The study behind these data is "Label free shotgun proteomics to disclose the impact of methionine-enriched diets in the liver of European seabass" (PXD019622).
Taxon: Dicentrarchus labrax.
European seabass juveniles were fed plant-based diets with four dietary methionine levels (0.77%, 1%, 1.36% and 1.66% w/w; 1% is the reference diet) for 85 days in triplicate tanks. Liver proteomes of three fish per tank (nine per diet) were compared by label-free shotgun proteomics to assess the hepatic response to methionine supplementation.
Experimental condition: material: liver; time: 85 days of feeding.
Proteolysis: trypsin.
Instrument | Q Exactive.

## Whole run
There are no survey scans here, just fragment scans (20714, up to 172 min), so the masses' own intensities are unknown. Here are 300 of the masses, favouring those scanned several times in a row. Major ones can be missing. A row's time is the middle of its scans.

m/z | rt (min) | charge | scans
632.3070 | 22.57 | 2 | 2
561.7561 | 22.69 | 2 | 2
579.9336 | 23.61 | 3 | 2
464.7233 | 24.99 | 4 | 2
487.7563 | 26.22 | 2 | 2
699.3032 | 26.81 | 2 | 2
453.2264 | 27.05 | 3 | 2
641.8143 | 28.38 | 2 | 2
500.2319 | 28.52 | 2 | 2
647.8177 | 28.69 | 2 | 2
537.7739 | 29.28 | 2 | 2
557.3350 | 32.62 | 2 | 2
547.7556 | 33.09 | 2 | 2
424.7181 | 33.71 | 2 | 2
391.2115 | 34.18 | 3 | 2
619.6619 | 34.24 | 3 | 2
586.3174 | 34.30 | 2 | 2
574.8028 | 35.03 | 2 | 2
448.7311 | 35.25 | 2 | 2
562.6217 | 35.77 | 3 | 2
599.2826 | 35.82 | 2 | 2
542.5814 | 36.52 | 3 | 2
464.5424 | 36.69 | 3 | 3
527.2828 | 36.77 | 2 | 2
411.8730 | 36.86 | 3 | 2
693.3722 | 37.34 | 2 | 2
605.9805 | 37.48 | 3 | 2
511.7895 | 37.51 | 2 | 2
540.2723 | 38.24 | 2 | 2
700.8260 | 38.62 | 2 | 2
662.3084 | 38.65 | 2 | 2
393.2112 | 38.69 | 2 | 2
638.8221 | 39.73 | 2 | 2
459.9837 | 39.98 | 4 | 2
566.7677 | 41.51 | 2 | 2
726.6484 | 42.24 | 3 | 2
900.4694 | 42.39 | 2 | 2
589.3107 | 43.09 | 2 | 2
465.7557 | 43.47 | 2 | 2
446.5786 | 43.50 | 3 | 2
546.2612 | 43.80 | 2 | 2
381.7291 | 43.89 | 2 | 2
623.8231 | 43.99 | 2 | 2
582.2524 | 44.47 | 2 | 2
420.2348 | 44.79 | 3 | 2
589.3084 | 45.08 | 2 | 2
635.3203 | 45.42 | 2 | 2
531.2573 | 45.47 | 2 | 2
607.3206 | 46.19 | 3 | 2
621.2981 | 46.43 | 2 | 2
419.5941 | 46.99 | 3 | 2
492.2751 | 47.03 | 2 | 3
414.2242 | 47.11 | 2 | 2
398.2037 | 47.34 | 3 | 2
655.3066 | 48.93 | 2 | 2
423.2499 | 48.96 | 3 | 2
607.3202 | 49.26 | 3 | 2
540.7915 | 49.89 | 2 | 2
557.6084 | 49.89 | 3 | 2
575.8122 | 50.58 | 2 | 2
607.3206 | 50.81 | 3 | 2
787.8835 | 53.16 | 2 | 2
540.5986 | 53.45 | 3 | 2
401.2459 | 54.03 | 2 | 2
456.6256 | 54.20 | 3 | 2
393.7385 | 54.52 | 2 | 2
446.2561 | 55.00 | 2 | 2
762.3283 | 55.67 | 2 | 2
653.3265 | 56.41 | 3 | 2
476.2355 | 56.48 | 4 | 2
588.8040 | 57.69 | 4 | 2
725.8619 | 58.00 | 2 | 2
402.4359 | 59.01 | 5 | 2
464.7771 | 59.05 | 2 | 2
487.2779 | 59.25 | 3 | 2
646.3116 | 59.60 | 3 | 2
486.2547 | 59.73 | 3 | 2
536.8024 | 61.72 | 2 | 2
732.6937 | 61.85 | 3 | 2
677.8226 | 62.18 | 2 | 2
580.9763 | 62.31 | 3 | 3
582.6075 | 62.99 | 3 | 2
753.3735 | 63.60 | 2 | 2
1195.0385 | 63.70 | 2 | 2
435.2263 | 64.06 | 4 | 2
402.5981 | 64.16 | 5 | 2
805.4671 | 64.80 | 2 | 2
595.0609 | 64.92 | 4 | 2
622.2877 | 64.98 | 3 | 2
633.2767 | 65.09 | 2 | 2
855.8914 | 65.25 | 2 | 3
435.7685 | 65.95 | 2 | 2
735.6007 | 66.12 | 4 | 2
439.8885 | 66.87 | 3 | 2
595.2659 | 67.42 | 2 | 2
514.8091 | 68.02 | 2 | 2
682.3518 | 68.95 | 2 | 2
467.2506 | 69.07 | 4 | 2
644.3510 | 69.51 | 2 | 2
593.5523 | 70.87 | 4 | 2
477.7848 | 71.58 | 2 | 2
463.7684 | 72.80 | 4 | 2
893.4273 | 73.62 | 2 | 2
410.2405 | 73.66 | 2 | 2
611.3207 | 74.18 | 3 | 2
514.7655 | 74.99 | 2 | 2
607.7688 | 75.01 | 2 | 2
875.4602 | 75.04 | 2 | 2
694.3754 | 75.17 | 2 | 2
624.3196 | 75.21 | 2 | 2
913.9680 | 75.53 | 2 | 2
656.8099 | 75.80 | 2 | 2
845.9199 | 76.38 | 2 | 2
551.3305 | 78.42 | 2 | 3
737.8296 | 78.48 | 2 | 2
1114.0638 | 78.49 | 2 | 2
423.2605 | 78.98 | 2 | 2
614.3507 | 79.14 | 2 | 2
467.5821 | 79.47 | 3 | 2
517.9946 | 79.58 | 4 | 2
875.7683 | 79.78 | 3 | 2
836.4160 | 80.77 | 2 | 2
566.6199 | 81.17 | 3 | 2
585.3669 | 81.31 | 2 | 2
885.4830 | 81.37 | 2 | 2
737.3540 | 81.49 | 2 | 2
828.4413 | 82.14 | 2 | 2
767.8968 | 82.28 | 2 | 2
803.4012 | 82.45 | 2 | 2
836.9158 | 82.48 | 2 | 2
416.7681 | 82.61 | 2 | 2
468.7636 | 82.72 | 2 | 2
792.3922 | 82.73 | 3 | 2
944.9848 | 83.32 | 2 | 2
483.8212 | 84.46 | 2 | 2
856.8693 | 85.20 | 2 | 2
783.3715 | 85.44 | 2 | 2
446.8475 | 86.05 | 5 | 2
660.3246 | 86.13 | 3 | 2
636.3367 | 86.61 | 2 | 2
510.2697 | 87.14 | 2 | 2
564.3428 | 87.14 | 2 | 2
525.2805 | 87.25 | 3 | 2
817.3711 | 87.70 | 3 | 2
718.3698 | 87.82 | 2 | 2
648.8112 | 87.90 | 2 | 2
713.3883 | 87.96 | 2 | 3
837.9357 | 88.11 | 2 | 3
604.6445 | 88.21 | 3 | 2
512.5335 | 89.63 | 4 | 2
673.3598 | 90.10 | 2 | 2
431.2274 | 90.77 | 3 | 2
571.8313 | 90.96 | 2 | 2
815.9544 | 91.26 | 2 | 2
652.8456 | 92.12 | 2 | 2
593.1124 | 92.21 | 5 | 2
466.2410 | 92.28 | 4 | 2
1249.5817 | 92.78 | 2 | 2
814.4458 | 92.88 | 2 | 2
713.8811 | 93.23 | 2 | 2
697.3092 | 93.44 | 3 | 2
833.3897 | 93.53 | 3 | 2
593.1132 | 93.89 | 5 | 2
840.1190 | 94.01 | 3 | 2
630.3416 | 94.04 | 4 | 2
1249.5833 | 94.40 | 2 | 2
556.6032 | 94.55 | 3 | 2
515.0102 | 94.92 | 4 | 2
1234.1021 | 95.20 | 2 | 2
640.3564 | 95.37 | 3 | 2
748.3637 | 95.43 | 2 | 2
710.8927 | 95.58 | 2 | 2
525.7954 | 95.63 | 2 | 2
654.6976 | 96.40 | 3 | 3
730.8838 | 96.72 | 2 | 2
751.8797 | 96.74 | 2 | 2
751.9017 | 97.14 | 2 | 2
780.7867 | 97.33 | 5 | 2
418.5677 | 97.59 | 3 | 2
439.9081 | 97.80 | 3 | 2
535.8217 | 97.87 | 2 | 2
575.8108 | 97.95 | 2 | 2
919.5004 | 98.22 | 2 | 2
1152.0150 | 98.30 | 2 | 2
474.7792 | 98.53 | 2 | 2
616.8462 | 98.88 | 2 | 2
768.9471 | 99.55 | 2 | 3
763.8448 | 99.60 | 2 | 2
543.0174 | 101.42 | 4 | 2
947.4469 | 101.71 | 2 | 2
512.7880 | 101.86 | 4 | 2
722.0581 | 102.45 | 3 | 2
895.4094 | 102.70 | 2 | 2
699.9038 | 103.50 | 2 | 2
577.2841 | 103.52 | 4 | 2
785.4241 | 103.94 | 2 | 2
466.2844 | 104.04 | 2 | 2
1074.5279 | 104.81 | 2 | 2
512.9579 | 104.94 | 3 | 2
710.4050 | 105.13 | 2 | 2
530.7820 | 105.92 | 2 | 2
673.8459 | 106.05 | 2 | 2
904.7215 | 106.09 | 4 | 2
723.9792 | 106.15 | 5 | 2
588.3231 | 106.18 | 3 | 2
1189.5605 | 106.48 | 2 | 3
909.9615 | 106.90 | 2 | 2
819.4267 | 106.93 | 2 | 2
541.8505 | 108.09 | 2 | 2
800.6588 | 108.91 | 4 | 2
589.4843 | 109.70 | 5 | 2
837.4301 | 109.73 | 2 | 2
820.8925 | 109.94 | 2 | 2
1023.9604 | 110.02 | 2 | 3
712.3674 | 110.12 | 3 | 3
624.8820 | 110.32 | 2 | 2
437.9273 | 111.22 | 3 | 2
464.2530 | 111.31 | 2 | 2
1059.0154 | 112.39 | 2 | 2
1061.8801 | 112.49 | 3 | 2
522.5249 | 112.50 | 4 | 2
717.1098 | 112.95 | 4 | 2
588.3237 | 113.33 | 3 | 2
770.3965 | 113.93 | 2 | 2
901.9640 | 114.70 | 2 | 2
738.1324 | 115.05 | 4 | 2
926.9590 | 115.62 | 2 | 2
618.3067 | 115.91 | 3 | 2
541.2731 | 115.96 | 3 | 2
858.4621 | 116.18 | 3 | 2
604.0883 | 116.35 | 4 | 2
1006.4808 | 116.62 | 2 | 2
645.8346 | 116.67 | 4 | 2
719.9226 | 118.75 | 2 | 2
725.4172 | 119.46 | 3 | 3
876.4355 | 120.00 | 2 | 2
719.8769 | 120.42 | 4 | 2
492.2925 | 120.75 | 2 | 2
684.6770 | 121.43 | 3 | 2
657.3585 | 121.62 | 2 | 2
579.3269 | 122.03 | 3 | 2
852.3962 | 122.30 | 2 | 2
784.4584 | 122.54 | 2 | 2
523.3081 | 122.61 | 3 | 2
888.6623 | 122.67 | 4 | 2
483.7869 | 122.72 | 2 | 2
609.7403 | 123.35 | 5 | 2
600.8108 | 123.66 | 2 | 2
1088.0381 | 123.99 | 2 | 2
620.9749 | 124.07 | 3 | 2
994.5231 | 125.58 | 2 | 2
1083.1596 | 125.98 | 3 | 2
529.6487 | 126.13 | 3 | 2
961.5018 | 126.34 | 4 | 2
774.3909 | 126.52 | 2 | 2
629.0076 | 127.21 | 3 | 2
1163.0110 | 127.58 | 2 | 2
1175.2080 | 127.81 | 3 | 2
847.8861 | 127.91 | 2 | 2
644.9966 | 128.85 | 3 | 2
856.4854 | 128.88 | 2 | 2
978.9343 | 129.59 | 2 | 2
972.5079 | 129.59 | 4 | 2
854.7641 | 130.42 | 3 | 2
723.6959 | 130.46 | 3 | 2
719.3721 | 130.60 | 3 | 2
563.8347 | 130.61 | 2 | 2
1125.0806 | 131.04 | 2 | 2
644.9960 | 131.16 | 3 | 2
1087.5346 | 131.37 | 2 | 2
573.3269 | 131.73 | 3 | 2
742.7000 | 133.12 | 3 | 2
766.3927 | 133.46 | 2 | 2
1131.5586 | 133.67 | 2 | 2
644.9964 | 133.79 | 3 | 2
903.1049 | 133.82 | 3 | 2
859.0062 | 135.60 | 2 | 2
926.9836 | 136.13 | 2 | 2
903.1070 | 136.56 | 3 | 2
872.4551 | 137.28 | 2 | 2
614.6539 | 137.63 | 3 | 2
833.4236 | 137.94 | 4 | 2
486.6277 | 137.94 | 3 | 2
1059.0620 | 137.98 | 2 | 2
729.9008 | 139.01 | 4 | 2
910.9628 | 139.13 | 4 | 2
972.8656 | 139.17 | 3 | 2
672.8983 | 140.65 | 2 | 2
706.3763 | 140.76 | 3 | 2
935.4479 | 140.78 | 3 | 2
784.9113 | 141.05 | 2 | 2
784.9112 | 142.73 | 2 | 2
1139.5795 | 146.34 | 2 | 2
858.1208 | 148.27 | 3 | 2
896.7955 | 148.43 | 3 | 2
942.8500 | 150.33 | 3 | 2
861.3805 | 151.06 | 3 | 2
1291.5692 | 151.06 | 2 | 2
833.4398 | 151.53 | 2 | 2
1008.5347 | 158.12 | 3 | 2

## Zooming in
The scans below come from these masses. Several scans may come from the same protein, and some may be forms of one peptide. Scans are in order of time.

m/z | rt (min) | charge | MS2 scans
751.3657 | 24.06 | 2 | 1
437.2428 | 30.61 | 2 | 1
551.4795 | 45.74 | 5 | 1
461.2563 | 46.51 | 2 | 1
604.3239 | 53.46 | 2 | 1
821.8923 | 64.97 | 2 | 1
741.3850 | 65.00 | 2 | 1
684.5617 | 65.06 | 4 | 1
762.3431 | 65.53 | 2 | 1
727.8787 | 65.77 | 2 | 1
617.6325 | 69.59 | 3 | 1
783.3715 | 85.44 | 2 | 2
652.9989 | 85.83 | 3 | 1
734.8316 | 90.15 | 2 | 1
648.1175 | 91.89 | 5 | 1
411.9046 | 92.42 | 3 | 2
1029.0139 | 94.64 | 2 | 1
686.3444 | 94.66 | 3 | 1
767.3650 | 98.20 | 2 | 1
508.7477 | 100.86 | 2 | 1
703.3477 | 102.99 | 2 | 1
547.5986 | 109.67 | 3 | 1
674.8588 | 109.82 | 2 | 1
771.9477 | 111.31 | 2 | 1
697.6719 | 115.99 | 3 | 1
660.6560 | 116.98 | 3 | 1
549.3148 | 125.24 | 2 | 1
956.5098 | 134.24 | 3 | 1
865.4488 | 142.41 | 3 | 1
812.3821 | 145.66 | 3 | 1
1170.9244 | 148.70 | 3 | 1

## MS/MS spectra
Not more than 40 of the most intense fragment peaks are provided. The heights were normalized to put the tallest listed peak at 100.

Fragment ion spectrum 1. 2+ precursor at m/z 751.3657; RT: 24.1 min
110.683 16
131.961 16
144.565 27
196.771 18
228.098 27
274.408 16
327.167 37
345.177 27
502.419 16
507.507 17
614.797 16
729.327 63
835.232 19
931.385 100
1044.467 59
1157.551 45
Call: GTSVILSDHSNSER
Reliability: 90%
Source protein: NIF3-like protein 1 (nif3l1, A0A8C4DXX1)
Labelled peaks:
228.098 b3-H2O
327.167 b4-H2O
345.177 b4
729.327 y6
931.385 y8
1044.467 y9
1157.551 y10

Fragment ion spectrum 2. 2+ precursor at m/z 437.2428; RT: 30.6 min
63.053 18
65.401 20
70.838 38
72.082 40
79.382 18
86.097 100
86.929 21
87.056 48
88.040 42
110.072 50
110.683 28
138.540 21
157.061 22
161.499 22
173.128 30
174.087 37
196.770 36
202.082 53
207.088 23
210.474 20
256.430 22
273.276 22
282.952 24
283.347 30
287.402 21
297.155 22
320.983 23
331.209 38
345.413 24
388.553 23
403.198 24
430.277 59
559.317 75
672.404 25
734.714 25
Call: NSIEVGVR
Reliability: 99%
Source protein: Acyl-coenzyme A thioesterase 11 (acot11a, A0A8C4D5Q0)
Labelled peaks:
72.082 V immonium
86.097 L/I immonium
87.056 a1
174.087 a2
202.082 b2
297.155 b3-H2O
331.209 y3
430.277 y4
559.317 y5
672.404 y6

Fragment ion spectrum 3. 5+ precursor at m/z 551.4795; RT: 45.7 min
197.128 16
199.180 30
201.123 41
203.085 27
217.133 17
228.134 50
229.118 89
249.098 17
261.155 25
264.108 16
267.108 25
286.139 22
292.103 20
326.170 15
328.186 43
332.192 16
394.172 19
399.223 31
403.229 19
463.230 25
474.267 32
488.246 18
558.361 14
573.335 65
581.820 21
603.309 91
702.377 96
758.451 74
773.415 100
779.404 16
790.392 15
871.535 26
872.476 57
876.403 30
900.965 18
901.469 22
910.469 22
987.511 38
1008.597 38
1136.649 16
Call: GVAM[Oxidation]NPVEHPFGGGNHQHIGKPSTIR
Reliability: 60%
Other possibilities: anything else, probability 40%
Source protein: Large ribosomal subunit protein uL2 (rpl8, A0A8C4EQM8), if the peptide is right
Labelled peaks:
228.134 b3
573.335 y5
758.451 y7
871.535 y8
1008.597 y9
1136.649 y10
Probably mixed in: IDVAVEAAAGGK (2+, m/z 550.80): b2 229.118, y3 261.155, b3 328.186, y4 332.192, b4 399.223, y5 403.229, y6 474.267, y7 603.309, y8 702.377, y9 773.415, y11 987.511

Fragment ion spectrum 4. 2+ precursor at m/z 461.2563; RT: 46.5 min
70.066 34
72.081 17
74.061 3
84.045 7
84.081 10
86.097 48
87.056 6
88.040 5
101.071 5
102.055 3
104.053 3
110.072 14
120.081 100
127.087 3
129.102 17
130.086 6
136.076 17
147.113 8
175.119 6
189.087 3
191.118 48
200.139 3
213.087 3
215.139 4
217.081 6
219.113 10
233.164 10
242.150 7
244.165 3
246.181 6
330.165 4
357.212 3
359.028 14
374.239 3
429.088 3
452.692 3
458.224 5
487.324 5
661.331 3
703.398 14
Call: AFSELQVK
Reliability: 99%
Source protein: Prefoldin subunit 1 (A0A8P4GKA9)
Labelled peaks:
72.081 V immonium
84.045 E-H2O immonium
84.081 K-NH3 immonium
86.097 L/I immonium
101.071 Q immonium
102.055 E immonium
120.081 F immonium
129.102 y1-H2O
130.086 y1-NH3
147.113 y1
189.087 internal-SE-CO
191.118 a2
217.081 internal-SE
219.113 b2
242.150 internal-LQ
244.165 y4^2
246.181 y2
330.165 internal-SEL
357.212 y3-NH3
374.239 y3
458.224 internal-SELQ
487.324 y4
703.398 y6

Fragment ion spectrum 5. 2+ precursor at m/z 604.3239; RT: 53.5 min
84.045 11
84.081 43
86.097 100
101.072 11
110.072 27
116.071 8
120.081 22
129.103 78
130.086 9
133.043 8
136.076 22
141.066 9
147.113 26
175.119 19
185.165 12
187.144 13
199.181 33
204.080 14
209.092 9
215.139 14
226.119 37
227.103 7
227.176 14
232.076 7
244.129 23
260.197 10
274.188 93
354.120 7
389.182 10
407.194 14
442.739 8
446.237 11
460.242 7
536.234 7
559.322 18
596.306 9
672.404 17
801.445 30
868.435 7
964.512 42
Call: DKYEIIGDVR
Reliability: 90%
Source protein: Alanine--glyoxylate aminotransferase 2, mitochondrial (LOC127370292, A0A8C4HAX1)
Labelled peaks:
84.045 E-H2O immonium
84.081 K-NH3 immonium
86.097 L/I immonium
136.076 Y immonium
175.119 y1
199.181 internal-II-CO
226.119 b2-H2O
227.103 b2-NH3
227.176 internal-II
244.129 b2
274.188 y2
389.182 b3-H2O
407.194 b3
446.237 y4
536.234 b4
559.322 y5
672.404 y6
801.445 y7
964.512 y8

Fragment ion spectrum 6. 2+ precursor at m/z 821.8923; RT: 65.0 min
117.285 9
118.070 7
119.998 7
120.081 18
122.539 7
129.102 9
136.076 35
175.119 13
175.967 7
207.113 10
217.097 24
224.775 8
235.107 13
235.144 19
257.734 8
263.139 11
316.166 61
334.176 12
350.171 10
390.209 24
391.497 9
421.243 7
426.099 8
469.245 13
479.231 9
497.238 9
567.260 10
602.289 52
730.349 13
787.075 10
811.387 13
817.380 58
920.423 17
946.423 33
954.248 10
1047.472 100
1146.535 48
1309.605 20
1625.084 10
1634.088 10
Call: FSVYVTESQPDSAGR
Reliability: 99%
Source protein: Translation initiation factor eIF2B subunit alpha (A0A8C4F2H7)
Labelled peaks:
120.081 F immonium
136.076 Y immonium
175.119 y1
207.113 a2
217.097 b2-H2O
235.107 b2
235.144 internal-VY-CO
263.139 internal-VY
316.166 b3-H2O
334.176 b3
350.171 internal-SVY
390.209 y4
469.245 a4
479.231 b4-H2O
497.238 b4
602.289 y6
730.349 y7
817.380 y8
946.423 y9
1047.472 y10
1146.535 y11
1309.605 y12

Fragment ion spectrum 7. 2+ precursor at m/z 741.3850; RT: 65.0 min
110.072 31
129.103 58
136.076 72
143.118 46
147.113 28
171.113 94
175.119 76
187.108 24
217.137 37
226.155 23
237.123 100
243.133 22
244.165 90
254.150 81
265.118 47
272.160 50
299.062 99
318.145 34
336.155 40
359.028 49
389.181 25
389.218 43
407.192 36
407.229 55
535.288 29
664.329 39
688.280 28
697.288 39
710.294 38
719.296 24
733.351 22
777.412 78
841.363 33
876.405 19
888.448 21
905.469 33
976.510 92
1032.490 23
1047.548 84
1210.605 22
Call: VATYAAQLEQYPK
Reliability: 99%
Source protein: N-ethylmaleimide-sensitive factor attachment protein, alpha b (A0A8P4KAY0)
Labelled peaks:
129.103 y1-H2O
136.076 Y immonium
143.118 a2
147.113 y1
171.113 b2
226.155 y2-H2O
237.123 internal-TY-CO
243.133 internal-LE
244.165 y2
254.150 b3-H2O
265.118 internal-TY
272.160 b3
318.145 internal-ATY-H2O
336.155 internal-ATY
389.181 internal-QYP
389.218 y3-H2O
407.192 internal-ATYA
407.229 y3
535.288 y4
664.329 y5
777.412 y6
888.448 y7-NH3
905.469 y7
976.510 y8
1047.548 y9
1210.605 y10

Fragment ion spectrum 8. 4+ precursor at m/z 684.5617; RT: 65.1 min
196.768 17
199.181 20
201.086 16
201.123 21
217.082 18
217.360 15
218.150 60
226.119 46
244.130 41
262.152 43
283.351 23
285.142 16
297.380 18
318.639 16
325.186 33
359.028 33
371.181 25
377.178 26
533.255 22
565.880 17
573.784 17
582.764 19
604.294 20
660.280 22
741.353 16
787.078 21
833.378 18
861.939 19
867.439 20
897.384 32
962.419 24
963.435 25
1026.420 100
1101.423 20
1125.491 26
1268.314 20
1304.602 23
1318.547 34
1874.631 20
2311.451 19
Call: MDKEETRDWILPSDYDHADAEAK
Reliability: 90%
Source protein: Calumenin b (calub, A0A8C4IGT2)
Labelled peaks:
201.123 y2-NH3
218.150 y2
371.181 y7^2
533.255 y5
604.294 y6
741.353 y7
1304.602 b10
1318.547 y12

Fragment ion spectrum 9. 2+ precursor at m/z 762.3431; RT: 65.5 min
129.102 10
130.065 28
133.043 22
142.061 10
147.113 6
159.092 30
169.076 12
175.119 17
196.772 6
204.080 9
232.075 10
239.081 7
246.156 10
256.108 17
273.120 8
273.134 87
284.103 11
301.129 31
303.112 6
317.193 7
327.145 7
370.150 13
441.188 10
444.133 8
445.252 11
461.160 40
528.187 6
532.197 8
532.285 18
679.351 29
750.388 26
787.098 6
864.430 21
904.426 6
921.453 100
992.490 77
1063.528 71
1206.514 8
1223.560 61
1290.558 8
Call: NWC[Carbamidomethyl]AAGNAFSQAAR
Reliability: 99%
Source protein: N-ethylmaleimide-sensitive factor attachment protein, alpha b (A0A8P4KAY0)
Labelled peaks:
133.043 C(cam) immonium
159.092 W immonium
175.119 y1
204.080 internal-C[Carbamidomethyl]A-CO
232.075 internal-C[Carbamidomethyl]A
246.156 y2
273.134 a2
284.103 b2-NH3
301.129 b2
303.112 internal-C[Carbamidomethyl]AA
317.193 y3
444.133 b3-NH3
445.252 y4
461.160 b3
532.197 b4
532.285 y5
679.351 y6
750.388 y7
864.430 y8
904.426 y9-NH3
921.453 y9
992.490 y10
1063.528 y11
1223.560 y12

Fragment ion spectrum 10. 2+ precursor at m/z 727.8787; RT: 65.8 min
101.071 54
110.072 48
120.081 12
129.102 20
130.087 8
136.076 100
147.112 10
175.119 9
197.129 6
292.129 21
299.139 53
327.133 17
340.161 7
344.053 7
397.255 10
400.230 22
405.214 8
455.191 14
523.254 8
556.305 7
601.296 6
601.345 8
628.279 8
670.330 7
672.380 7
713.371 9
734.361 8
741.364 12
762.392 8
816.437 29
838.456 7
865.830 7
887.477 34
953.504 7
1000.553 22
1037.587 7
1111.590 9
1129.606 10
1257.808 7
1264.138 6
Call: YYQLASGAFGHIK
Reliability: 99%
Source protein: Programmed cell death 6-interacting protein (pdcd6ip, A0A8P4KID1)
Labelled peaks:
101.071 Q immonium
110.072 H immonium
120.081 F immonium
129.102 y1-H2O
130.087 y1-NH3
136.076 Y immonium
147.112 y1
292.129 internal-YQ
299.139 a2
327.133 b2
397.255 y3
405.214 internal-YQL
455.191 b3
601.345 y5
672.380 y6
816.437 y8
887.477 y9
1000.553 y10
1111.590 y11-NH3

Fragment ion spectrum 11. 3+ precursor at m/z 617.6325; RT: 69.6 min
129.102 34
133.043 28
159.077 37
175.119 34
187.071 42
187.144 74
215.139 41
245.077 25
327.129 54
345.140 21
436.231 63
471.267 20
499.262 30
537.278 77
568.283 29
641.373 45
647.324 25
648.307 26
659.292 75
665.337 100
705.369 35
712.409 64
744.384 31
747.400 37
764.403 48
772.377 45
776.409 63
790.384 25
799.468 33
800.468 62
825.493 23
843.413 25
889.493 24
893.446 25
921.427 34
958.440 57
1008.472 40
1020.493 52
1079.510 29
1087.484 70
Call: ERGGVC[Carbamidomethyl]IADEVQTGFGR
Reliability: 99%
Source protein: Alanine--glyoxylate aminotransferase 2, mitochondrial (LOC127370292, A0A8C4HAX1)
Labelled peaks:
133.043 C(cam) immonium
159.077 internal-TG
175.119 y1
187.071 internal-AD
245.077 internal-DE
436.231 y4
471.267 a5
499.262 b5
537.278 y5
647.324 y6-H2O
648.307 y6-NH3
659.292 b6
665.337 y6
744.384 a7
764.403 y7
772.377 b7
843.413 b8
893.446 y8
958.440 b9
1008.472 y9
1079.510 y10
1087.484 b10

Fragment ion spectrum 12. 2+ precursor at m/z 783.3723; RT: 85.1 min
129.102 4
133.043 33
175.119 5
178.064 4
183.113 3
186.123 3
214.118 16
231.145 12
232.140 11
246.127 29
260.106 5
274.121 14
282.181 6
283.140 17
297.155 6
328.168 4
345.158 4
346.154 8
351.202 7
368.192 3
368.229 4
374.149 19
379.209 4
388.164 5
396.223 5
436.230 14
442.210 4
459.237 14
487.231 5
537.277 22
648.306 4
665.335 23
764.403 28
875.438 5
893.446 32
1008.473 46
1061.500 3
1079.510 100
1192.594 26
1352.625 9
Against scan 11, the neutral mass is about 285.15 Da lighter. The peaks in common include scan 11's y1, y4, y5, y6, y7, y8, y9 and y10. Moved by the same mass: that scan's b5 to 214.118 (b3 here), b6 to 374.149 (b4 here), b7 to 487.231 (b5 here).
Call: GGVC[Carbamidomethyl]IADEVQTGFGR
Reliability: 99%
Source protein: Alanine--glyoxylate aminotransferase 2, mitochondrial (LOC127370292, A0A8C4HAX1)
Labelled peaks:
133.043 C(cam) immonium
175.119 y1
186.123 a3
214.118 b3
232.140 y2
246.127 internal-C[Carbamidomethyl]I-CO
260.106 internal-VC[Carbamidomethyl]
274.121 internal-C[Carbamidomethyl]I
345.158 internal-C[Carbamidomethyl]IA
346.154 a4
374.149 b4
379.209 y3
436.230 y4
459.237 a5
487.231 b5
537.277 y5
648.306 y6-NH3
665.335 y6
764.403 y7
875.438 y8-H2O
893.446 y8
1008.473 y9
1061.500 y10-H2O
1079.510 y10
1192.594 y11
1352.625 y12

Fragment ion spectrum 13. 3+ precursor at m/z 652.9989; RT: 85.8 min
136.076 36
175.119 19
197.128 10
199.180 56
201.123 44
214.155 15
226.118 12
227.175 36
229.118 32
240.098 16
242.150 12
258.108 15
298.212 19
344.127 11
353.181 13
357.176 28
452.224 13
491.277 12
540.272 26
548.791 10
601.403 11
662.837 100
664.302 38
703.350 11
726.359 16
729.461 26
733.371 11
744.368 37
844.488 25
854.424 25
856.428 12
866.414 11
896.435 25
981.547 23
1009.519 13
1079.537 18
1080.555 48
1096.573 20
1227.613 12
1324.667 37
Call: VEQLYPMDHDQSIILR
Reliability: 99%
Source protein: Serpin peptidase inhibitor, clade G (C1 inhibitor), member 1 (serping1, A0A8C4IUI1)
Labelled peaks:
136.076 Y immonium
175.119 y1
199.180 internal-II-CO
201.123 a2
214.155 internal-QL-CO
227.175 internal-II
229.118 b2
240.098 internal-EQ-H2O
242.150 internal-QL
258.108 internal-EQ
344.127 internal-PMD
357.176 b3
491.277 y8^2
540.272 y9-NH3^2
548.791 y9^2
601.403 y5
662.837 y11^2
729.461 y6
744.368 y12^2
844.488 y7
856.428 y14-NH3^2
981.547 y8
1079.537 y9-NH3
1096.573 y9
1227.613 y10
1324.667 y11

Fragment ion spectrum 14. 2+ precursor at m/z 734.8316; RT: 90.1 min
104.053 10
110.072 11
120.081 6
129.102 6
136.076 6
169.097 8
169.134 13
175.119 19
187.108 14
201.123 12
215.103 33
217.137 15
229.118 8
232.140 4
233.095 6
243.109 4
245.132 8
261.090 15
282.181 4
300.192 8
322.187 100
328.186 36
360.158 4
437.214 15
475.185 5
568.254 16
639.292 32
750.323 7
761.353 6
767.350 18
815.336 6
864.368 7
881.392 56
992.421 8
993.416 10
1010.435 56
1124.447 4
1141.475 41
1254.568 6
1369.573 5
Call: VDIMENQAMDFR
Reliability: 99%
Source protein: glutathione transferase (A0A8C4HZ74)
Labelled peaks:
104.053 M immonium
120.081 F immonium
175.119 y1
187.108 a2
201.123 internal-DI-CO
215.103 b2
217.137 internal-IM-CO
229.118 internal-DI
233.095 internal-ME-CO
243.109 internal-NQ
245.132 internal-IM
261.090 internal-ME
300.192 a3
322.187 y2
328.186 b3
360.158 internal-DIM
437.214 y3
568.254 y4
639.292 y5
750.323 y6-NH3
767.350 y6
864.368 y7-NH3
881.392 y7
992.421 y8-H2O
993.416 y8-NH3
1010.435 y8
1124.447 y9-NH3
1141.475 y9
1254.568 y10

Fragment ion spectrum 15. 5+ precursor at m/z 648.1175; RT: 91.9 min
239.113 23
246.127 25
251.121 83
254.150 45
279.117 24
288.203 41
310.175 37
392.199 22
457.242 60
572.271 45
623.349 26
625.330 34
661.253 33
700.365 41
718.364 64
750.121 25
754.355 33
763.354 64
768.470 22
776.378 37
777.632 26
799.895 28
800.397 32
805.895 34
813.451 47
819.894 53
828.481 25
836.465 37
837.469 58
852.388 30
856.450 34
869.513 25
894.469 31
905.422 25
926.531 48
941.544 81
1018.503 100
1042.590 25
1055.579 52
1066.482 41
Call: GGQC[Carbamidomethyl]LHTC[Carbamidomethyl]SLRPTGIYGEGHELIKDFYK
Reliability: 90%
Source protein: Hydroxy-delta-5-steroid dehydrogenase, 3 beta- and steroid delta-isomerase (hsd3b7, A0A8C4ES60)
Labelled peaks:
310.175 y2
457.242 y3
572.271 y4
625.330 y10^2
700.365 y5
718.364 y12^2
754.355 b14-H2O^2
763.354 b14^2
799.895 y13^2
800.397 y13^2 M+1
813.451 y6
819.894 b15^2
926.531 y7
1055.579 y8
Probably mixed in: FMLELDGTENK (2+, m/z 648.81): b2 279.117, b3 392.199, y7 776.378, y8 905.422, y9 1018.503

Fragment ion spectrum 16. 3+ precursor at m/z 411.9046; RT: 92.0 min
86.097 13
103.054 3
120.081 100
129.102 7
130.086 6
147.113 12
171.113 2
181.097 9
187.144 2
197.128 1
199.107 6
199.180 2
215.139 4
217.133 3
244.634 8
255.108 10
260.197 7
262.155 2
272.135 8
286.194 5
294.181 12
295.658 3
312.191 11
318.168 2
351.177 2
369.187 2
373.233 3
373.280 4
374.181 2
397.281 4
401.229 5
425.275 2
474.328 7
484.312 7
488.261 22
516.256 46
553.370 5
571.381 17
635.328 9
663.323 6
Call: DRPFFPTLIK
Reliability: 99%
Source protein: Nucleoside diphosphate kinase (LOC127372923, A0A8C4GH80)
Labelled peaks:
86.097 L/I immonium
120.081 F immonium
129.102 y1-H2O
130.086 y1-NH3
147.113 y1
171.113 internal-PT-CO
181.097 internal-PT-H2O
187.144 y3^2
197.128 internal-TL-H2O
199.107 internal-PT
215.139 internal-TL
255.108 b2-NH3
260.197 y2
272.135 b2
286.194 y5^2
294.181 internal-PTL-H2O
312.191 internal-PTL
351.177 b3-H2O
369.187 b3
373.280 y3
401.229 internal-RPF
425.275 internal-PTLI
474.328 y4
488.261 a4
516.256 b4
553.370 y5-H2O
571.381 y5
635.328 a5
663.323 b5

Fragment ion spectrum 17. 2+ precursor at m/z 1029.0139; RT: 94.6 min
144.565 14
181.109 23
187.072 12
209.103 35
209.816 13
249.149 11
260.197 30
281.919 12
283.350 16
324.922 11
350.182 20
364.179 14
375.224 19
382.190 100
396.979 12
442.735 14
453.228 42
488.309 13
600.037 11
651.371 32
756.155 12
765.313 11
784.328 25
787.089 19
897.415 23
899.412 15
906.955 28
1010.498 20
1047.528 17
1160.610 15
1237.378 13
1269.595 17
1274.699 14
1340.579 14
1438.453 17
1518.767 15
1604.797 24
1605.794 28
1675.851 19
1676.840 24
Call: MLHASEDLLMQHYIDLK
Reliability: 99%
Source protein: Nucleoside diphosphate kinase (LOC127372923, A0A8C4GH80)
Labelled peaks:
181.109 internal-HA-CO
209.103 internal-HA
260.197 y2
364.179 b3-H2O
375.224 y3
382.190 b3
453.228 b4
488.309 y4
651.371 y5
784.328 b7
897.415 b8
899.412 b15^2
906.955 y15^2
1010.498 b9
1047.528 y8
1160.610 y9
1269.595 b11
1604.797 y13
1605.794 y13 M+1

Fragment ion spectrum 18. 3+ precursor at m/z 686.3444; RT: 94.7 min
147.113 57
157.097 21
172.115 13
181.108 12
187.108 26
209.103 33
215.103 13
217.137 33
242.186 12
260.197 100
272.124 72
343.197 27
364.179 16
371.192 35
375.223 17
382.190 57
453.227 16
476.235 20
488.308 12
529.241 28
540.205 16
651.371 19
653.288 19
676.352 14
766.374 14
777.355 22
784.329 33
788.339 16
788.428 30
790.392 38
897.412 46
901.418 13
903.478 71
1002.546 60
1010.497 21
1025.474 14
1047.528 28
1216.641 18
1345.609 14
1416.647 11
Same neutral mass as scan 17, at another charge and at about the same time. Recurring here: that scan's b7, b8, b9, y2, y3, y4, y5 and y8.
Call: MLHASEDLLMQHYIDLK
Reliability: 99%
Source protein: Nucleoside diphosphate kinase (LOC127372923, A0A8C4GH80)
Labelled peaks:
147.113 y1
181.108 internal-HA-CO
209.103 internal-HA
217.137 a2
242.186 y2-H2O
260.197 y2
364.179 b3-H2O
375.223 y3
382.190 b3
453.227 b4
488.308 y4
529.241 internal-HYID
651.371 y5
784.329 b7
788.428 y6
897.412 b8
1010.497 b9
1047.528 y8
Probably mixed in: GVDVVLNSLAEEK (2+, m/z 686.87): b2 157.097, b3 272.124, b4 371.192, y4 476.235, y6 676.352, y7 790.392, y8 903.478, y9 1002.546, y11 1216.641

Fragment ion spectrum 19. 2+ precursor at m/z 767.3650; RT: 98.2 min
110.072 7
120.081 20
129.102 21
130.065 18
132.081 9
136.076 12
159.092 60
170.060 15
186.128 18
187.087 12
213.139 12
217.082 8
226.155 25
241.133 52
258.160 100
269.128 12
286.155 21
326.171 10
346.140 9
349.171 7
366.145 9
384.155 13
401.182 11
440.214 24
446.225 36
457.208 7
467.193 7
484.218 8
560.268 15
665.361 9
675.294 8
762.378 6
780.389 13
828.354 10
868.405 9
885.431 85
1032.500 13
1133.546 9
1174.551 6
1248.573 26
Call: WVDTFPLDNPKDS
Reliability: 99%
Source protein: Hydroxy-delta-5-steroid dehydrogenase, 3 beta- and steroid delta-isomerase (hsd3b7, A0A8C4ES60)
Labelled peaks:
120.081 F immonium
159.092 W immonium
217.082 internal-DT
226.155 internal-PK
258.160 a2
286.155 b2
326.171 internal-PLD
349.171 y3
401.182 b3
440.214 internal-PLDN
446.225 y4
484.218 b4-H2O
560.268 y5
665.361 internal-PLDNPK
675.294 y6
868.405 y8-NH3
885.431 y8
1032.500 y9
1133.546 y10
1248.573 y11

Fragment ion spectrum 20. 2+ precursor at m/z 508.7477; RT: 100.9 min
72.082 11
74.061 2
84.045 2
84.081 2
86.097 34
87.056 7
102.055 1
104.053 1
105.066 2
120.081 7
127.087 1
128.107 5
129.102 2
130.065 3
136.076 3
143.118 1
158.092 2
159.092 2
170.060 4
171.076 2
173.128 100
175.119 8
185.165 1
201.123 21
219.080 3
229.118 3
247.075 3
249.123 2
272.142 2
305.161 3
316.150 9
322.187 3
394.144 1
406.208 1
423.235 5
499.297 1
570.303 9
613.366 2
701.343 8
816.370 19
Call: SIDMFTFR
Reliability: 99%
Source protein: Acyl-coenzyme A thioesterase 11 (acot11a, A0A8C4D5Q0)
Labelled peaks:
74.061 T immonium
86.097 L/I immonium
104.053 M immonium
120.081 F immonium
158.092 y1-NH3
173.128 a2
175.119 y1
201.123 b2
219.080 internal-DM-CO
229.118 internal-ID
247.075 internal-DM
249.123 internal-FT
305.161 y2-NH3
316.150 b3
322.187 y2
394.144 internal-DMF
406.208 y3-NH3
423.235 y3
570.303 y4
701.343 y5
816.370 y6

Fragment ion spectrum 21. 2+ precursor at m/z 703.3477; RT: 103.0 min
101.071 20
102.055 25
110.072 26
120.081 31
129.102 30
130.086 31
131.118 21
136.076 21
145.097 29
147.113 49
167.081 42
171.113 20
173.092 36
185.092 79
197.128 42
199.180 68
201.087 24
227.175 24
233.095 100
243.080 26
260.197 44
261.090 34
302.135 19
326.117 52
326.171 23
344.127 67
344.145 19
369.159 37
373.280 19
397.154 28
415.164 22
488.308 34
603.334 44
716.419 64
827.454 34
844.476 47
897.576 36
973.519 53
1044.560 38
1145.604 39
Call: EMTAEQLDDILK
Reliability: 99%
Source protein: Sodium/potassium-transporting ATPase subunit alpha (A0A0H4U807)
Labelled peaks:
101.071 Q immonium
102.055 a1
129.102 y1-H2O
130.086 y1-NH3
145.097 internal-TA-CO
147.113 y1
173.092 internal-TA
199.180 internal-IL-CO
201.087 internal-AE
227.175 internal-IL
233.095 a2
243.080 b2-H2O
260.197 y2
261.090 b2
302.135 internal-TAE
344.127 b3-H2O
344.145 internal-LDD
373.280 y3
415.164 b4-H2O
488.308 y4
603.334 y5
716.419 y6
827.454 y7-NH3
844.476 y7
973.519 y8
1044.560 y9
1145.604 y10

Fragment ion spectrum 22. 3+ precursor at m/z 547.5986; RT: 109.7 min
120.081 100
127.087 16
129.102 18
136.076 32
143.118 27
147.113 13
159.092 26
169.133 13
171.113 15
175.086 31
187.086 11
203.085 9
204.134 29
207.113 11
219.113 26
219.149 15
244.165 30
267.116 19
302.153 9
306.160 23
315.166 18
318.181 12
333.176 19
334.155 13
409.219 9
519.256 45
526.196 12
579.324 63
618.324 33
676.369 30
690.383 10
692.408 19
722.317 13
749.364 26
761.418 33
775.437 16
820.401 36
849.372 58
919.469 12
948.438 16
Call: YMSSGPVVAMVWEGK
Reliability: 99%
Source protein: Nucleoside diphosphate kinase (LOC127372923, A0A8C4GH80)
Labelled peaks:
129.102 y1-H2O
136.076 Y immonium
147.113 y1
159.092 W immonium
204.134 y2
267.116 a2
302.153 internal-VAM
315.166 y3-H2O
333.176 y3
519.256 y4
526.196 b5
618.324 y5
722.317 b7
749.364 y6
820.401 y7
919.469 y8

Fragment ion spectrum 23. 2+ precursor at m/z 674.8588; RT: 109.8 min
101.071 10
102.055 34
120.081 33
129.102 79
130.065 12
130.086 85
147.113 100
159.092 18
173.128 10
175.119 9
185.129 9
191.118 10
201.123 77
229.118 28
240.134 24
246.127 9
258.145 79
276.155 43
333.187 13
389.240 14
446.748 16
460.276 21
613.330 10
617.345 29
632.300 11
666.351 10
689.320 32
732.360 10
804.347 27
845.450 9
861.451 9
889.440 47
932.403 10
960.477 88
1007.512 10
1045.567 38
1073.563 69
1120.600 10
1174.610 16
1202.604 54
Call: DLLDRFEALEK
Reliability: 99%
Source protein: glutathione transferase (A0A8C4HZ74)
Labelled peaks:
102.055 E immonium
120.081 F immonium
129.102 y1-H2O
130.086 y1-NH3
147.113 y1
185.129 internal-AL
201.123 a2
229.118 b2
258.145 y2-H2O
276.155 y2
389.240 y3
446.748 y7^2
460.276 y4
613.330 b5
617.345 y10^2
666.351 precursor-NH3^2
861.451 a7
889.440 b7
960.477 b8
1007.512 y8
1045.567 a9
1073.563 b9
1120.600 y9
1174.610 a10
1202.604 b10

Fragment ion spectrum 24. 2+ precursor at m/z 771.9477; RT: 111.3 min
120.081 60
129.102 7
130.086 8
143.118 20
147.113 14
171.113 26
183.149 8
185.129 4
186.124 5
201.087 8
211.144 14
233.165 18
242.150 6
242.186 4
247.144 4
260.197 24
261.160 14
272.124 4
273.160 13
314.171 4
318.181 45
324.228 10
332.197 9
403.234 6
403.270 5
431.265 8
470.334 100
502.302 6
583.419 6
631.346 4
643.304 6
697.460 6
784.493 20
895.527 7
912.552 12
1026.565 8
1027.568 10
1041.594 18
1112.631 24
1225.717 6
Call: AVFLAEQSNIPILK
Reliability: 99%
Source protein: Sodium/potassium-transporting ATPase subunit alpha (A0A0H4U807)
Labelled peaks:
120.081 F immonium
129.102 y1-H2O
130.086 y1-NH3
143.118 a2
147.113 y1
171.113 b2
183.149 internal-IP-CO
185.129 internal-LA
201.087 internal-AE
211.144 internal-IP
233.165 internal-FL-CO
242.186 y2-H2O
247.144 internal-VF
260.197 y2
261.160 internal-FL
314.171 internal-LAE
318.181 b3
324.228 internal-IPI
332.197 internal-FLA
403.270 a4
431.265 b4
470.334 y4
502.302 b5
583.419 y5
631.346 b6
697.460 y6
784.493 y7
895.527 y8-NH3
912.552 y8
1041.594 y9
1112.631 y10
1225.717 y11

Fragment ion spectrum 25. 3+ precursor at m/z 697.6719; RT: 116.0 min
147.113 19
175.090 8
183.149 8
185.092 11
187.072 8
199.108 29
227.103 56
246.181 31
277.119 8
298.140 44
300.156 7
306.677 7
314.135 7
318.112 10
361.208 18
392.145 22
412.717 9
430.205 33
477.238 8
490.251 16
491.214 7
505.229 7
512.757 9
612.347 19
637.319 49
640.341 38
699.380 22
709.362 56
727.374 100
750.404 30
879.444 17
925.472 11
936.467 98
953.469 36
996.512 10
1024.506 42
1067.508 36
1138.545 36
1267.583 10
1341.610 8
Call: ASRDPLSPEAMGEIFEDVK
Reliability: 99%
Source protein: Alanine--glyoxylate aminotransferase 2, mitochondrial (LOC127370292, A0A8C4HAX1)
Labelled peaks:
147.113 y1
185.092 internal-SP
187.072 internal-GE
199.108 internal-PE-CO
227.103 internal-PE
246.181 y2
277.119 internal-FE
298.140 internal-PEA
300.156 internal-GEI
314.135 internal-SPE
318.112 internal-MGE
361.208 y3
392.145 internal-FED
412.717 b8^2
430.205 b4
477.238 b9^2
490.251 y4
491.214 internal-FEDV
505.229 internal-IFED
512.757 b10^2
612.347 a6
637.319 y5
640.341 b6
699.380 a7
709.362 b7-H2O
727.374 b7
750.404 y6
879.444 y7
925.472 a9
936.467 y8
953.469 b9
996.512 a10
1024.506 b10
1067.508 y9
1138.545 y10
1267.583 y11
1341.610 b13

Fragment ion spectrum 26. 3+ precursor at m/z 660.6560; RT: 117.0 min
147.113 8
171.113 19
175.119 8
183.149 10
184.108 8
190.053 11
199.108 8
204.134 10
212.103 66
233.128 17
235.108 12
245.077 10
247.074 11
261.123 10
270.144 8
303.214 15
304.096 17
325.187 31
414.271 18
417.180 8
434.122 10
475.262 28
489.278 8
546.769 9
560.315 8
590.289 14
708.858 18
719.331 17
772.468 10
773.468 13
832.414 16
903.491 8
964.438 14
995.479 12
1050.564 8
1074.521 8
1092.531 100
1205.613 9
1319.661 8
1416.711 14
Call: LGMDFPNLPYLEDGDRK
Reliability: 99%
Source protein: glutathione transferase (A0A8C4HZ74)
Labelled peaks:
147.113 y1
171.113 b2
184.108 internal-PN-CO
212.103 internal-PN
233.128 internal-PY-CO
245.077 internal-ED
247.074 internal-MD
261.123 internal-PY
303.214 y2
304.096 internal-GMD
325.187 internal-PNL
417.180 b4
475.262 y4
546.769 y9^2
590.289 y5
708.858 y12^2
719.331 y6
832.414 y7
995.479 y8
1074.521 y9-H2O
1092.531 y9
1205.613 y10
1319.661 y11
1416.711 y12

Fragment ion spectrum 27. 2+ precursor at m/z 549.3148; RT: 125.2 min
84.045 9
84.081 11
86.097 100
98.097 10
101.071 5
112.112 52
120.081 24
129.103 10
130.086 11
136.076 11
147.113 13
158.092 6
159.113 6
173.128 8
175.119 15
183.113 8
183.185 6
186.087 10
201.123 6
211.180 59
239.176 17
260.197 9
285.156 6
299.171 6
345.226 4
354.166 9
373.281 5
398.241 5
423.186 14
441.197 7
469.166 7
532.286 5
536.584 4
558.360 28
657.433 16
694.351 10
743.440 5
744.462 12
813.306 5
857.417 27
Call: [Gln->pyro-Glu]-QELSVGQLLK
Reliability: 99%
Source protein: Acyl-coenzyme A thioesterase 11 (acot11a, A0A8C4D5Q0)
Labelled peaks:
84.045 a1
84.081 K-NH3 immonium
86.097 L/I immonium
101.071 Q immonium
129.103 y1-H2O
130.086 y1-NH3
147.113 y1
158.092 internal-GQ-CO
173.128 internal-LS-CO
183.113 internal-LS-H2O
186.087 internal-GQ
201.123 internal-LS
260.197 y2
285.156 internal-VGQ
299.171 internal-GQL
354.166 b3
373.281 y3
398.241 internal-VGQL
423.186 b4-H2O
441.197 b4
558.360 y5
657.433 y6
744.462 y7

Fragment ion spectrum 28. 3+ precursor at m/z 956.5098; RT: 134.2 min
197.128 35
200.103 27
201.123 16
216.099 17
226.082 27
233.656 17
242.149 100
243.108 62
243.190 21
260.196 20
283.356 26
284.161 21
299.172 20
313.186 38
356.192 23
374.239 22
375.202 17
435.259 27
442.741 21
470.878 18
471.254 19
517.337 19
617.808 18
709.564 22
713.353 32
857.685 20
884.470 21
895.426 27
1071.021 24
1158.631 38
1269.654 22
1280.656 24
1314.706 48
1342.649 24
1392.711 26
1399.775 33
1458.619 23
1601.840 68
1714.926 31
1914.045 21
Call: AAVAQSAQNLAQISDLQAQLEEALKEK
Reliability: 90%
Source protein: Myosin XVIIIAb (myo18ab, A0A8C4GJL4)
Labelled peaks:
242.149 b3
299.172 internal-VAQ
313.186 b4
356.192 internal-QNL
517.337 y4
1158.631 y10
1269.654 y11-NH3
1399.775 y12
1601.840 y14
1714.926 y15
1914.045 y17

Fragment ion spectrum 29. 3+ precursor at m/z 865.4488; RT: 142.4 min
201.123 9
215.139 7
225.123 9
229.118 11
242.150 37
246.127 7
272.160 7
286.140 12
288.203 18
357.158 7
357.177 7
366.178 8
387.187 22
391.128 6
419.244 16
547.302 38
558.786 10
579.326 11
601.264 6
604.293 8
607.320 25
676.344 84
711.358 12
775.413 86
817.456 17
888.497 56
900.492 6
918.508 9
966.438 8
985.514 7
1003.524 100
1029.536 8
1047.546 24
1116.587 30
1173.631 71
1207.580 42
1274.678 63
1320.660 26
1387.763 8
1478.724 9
Call: LQVEHPITEC[Carbamidomethyl]ITGLDLVEQMIR
Reliability: 99%
Source protein: Propionyl-CoA carboxylase alpha chain, mitochondrial (pcca, A0A8C4IAB3)
Labelled peaks:
201.123 internal-VE-CO
215.139 internal-IT
225.123 b2-NH3
229.118 internal-VE
242.150 b2
272.160 internal-ITG
286.140 internal-GLD
288.203 y2
357.177 internal-QVE
366.178 internal-VEH
387.187 internal-TGLD
391.128 internal-TEC[Carbamidomethyl]
419.244 y3
547.302 y4
579.326 a5
601.264 internal-PITEC[Carbamidomethyl]
604.293 b10^2
607.320 b5
676.344 y5
711.358 b12^2
775.413 y6
817.456 b7
888.497 y7
900.492 b8-H2O
918.508 b8
985.514 y8-H2O
1003.524 y8
1029.536 b9-H2O
1047.546 b9
1173.631 y10
1207.580 b10
1274.678 y11
1320.660 b11
1387.763 y12
1478.724 b13

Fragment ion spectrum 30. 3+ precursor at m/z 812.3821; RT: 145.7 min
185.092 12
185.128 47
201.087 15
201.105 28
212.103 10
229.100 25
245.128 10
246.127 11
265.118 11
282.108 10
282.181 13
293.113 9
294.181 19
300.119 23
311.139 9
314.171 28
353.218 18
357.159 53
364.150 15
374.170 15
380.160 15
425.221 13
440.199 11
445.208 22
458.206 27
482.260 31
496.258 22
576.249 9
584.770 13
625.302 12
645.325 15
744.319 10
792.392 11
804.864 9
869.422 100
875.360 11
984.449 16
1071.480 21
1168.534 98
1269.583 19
Call: LAEYFSVPMQTPSDPFEAMFK
Reliability: 99%
Source protein: Glutathione S-transferase kappa (LOC127366841, A0A8C4DIA0)
Labelled peaks:
185.092 internal-PS
185.128 b2
201.087 internal-AE
201.105 internal-PM-CO
229.100 internal-PM
245.128 internal-PF
265.118 internal-EY-CO
282.108 internal-PSD-H2O
293.113 internal-EY
294.181 y2
300.119 internal-PSD
311.139 internal-YF
314.171 b3
357.159 internal-PMQ
364.150 internal-AEY
374.170 internal-PFE
425.221 y3
445.208 internal-PFEA
458.206 internal-PMQT
496.258 y4
576.249 internal-PFEAM
584.770 y10^2
625.302 y5
792.392 b7-H2O
804.864 y14-NH3^2
869.422 y7
984.449 y8
1071.480 y9
1168.534 y10
1269.583 y11

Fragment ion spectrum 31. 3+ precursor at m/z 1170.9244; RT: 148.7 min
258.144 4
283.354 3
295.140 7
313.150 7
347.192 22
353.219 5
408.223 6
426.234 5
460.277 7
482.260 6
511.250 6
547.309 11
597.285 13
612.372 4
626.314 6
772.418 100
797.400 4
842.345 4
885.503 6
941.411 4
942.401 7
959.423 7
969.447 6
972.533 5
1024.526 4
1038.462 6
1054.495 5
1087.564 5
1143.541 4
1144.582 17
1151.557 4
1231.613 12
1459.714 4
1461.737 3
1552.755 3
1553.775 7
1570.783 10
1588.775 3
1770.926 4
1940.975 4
Call: EATNLC[Carbamidomethyl]NGVLASLNLPAALEDLSGDSIPQSIAEK
Reliability: 90%
Source protein: Programmed cell death 6-interacting protein (pdcd6ip, A0A8P4KID1)
Labelled peaks:
258.144 y2-H2O
295.140 internal-PQS-H2O
313.150 internal-PQS
347.192 y3
353.219 internal-LPAA
426.234 internal-SIPQ
460.277 y4
482.260 internal-PAALE
511.250 b5-H2O
547.309 y5
597.285 internal-PAALED
626.314 internal-PQSIAE
772.418 y7
842.345 b8-H2O
885.503 y8
941.411 b9-H2O
942.401 b9-NH3
959.423 b9
972.533 y9
1054.495 b10-H2O
1087.564 y10
1143.541 b11
1144.582 y11
1231.613 y12
1459.714 y14
1570.783 b15
1588.775 y15
1940.975 y19

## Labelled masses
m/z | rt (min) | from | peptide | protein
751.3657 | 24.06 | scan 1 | GTSVILSDHSNSER | nif3l1
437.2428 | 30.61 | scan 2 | NSIEVGVR | acot11a
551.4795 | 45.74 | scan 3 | GVAM[Oxidation]NPVEHPFGGGNHQHIGKPSTIR (uncertain) | rpl8, if the peptide is right
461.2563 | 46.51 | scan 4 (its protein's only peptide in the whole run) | AFSELQVK | Prefoldin subunit 1 (A0A8P4GKA9) (rests on one peptide)
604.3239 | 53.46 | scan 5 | DKYEIIGDVR | Alanine--glyoxylate aminotransferase 2, mitochondrial (A0A8C4HAX1)
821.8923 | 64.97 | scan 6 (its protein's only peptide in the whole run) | FSVYVTESQPDSAGR | Translation initiation factor eIF2B subunit alpha (A0A8C4F2H7) (rests on one peptide)
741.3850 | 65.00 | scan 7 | VATYAAQLEQYPK | N-ethylmaleimide-sensitive factor attachment protein, alpha b (A0A8P4KAY0)
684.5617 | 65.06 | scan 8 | MDKEETRDWILPSDYDHADAEAK | calub
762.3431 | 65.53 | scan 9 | NWC[Carbamidomethyl]AAGNAFSQAAR | N-ethylmaleimide-sensitive factor attachment protein, alpha b (A0A8P4KAY0)
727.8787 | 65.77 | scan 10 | YYQLASGAFGHIK | pdcd6ip
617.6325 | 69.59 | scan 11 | ERGGVC[Carbamidomethyl]IADEVQTGFGR | Alanine--glyoxylate aminotransferase 2, mitochondrial (A0A8C4HAX1)
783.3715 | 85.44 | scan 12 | GGVC[Carbamidomethyl]IADEVQTGFGR | Alanine--glyoxylate aminotransferase 2, mitochondrial (A0A8C4HAX1)
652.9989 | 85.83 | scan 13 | VEQLYPMDHDQSIILR | serping1
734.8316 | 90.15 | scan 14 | VDIMENQAMDFR | glutathione transferase (A0A8C4HZ74)
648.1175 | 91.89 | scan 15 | GGQC[Carbamidomethyl]LHTC[Carbamidomethyl]SLRPTGIYGEGHELIKDFYK | hsd3b7
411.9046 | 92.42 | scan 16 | DRPFFPTLIK | Nucleoside diphosphate kinase (A0A8C4GH80)
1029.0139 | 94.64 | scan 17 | MLHASEDLLMQHYIDLK | Nucleoside diphosphate kinase (A0A8C4GH80)
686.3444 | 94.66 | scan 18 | MLHASEDLLMQHYIDLK | Nucleoside diphosphate kinase (A0A8C4GH80)
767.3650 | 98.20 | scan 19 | WVDTFPLDNPKDS | hsd3b7
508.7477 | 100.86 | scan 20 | SIDMFTFR | acot11a
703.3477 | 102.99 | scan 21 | EMTAEQLDDILK | Sodium/potassium-transporting ATPase subunit alpha (A0A0H4U807)
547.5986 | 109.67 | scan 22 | YMSSGPVVAMVWEGK | Nucleoside diphosphate kinase (A0A8C4GH80)
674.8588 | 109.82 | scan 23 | DLLDRFEALEK | glutathione transferase (A0A8C4HZ74)
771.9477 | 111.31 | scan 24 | AVFLAEQSNIPILK | Sodium/potassium-transporting ATPase subunit alpha (A0A0H4U807)
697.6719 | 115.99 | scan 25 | ASRDPLSPEAMGEIFEDVK | Alanine--glyoxylate aminotransferase 2, mitochondrial (A0A8C4HAX1)
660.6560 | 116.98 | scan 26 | LGMDFPNLPYLEDGDRK | glutathione transferase (A0A8C4HZ74)
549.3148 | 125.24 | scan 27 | [Gln->pyro-Glu]-QELSVGQLLK | acot11a
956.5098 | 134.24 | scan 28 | AAVAQSAQNLAQISDLQAQLEEALKEK | myo18ab
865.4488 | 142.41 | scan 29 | LQVEHPITEC[Carbamidomethyl]ITGLDLVEQMIR | pcca
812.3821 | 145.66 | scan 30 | LAEYFSVPMQTPSDPFEAMFK | Glutathione S-transferase kappa (A0A8C4DIA0)
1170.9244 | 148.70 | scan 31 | EATNLC[Carbamidomethyl]NGVLASLNLPAALEDLSGDSIPQSIAEK | pdcd6ip

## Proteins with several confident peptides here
- Scans 2, 20 and 27: 3 peptides of Acyl-coenzyme A thioesterase 11 (acot11a, A0A8C4D5Q0). These scans cover residues 52-61, 257-264 and 285-292 of its 619 residues.
- Scans 5, 11, 12 and 25: 4 peptides of Alanine--glyoxylate aminotransferase 2, mitochondrial (LOC127370292, A0A8C4HAX1). These scans cover residues 317-333, 427-436 and 451-469 of its 516 residues.
- Scans 7 and 9: 2 peptides of N-ethylmaleimide-sensitive factor attachment protein, alpha b (A0A8P4KAY0). These scans cover residues 57-70 and 168-180 of its 287 residues.
- Scans 10 and 31: 2 peptides of Programmed cell death 6-interacting protein (pdcd6ip, A0A8P4KID1). These scans cover residues 151-163 and 391-424 of its 888 residues.
- Scans 14, 23 and 26: 3 peptides of glutathione transferase (A0A8C4HZ74). These scans cover residues 42-58, 86-97 and 171-181 of its 208 residues.
- Scans 15 and 19: 2 peptides of Hydroxy-delta-5-steroid dehydrogenase, 3 beta- and steroid delta-isomerase (hsd3b7, A0A8C4ES60). These scans cover residues 178-205 and 354-366 of its 366 residues.
- Scans 16, 17, 18 and 22: 3 peptides of Nucleoside diphosphate kinase (LOC127372923, A0A8C4GH80). These scans cover residues 41-82 of its 152 residues.
- Scans 21 and 24: 2 peptides of Sodium/potassium-transporting ATPase subunit alpha (A0A0H4U807). These scans cover residues 433-446 and 674-685 of its 1025 residues.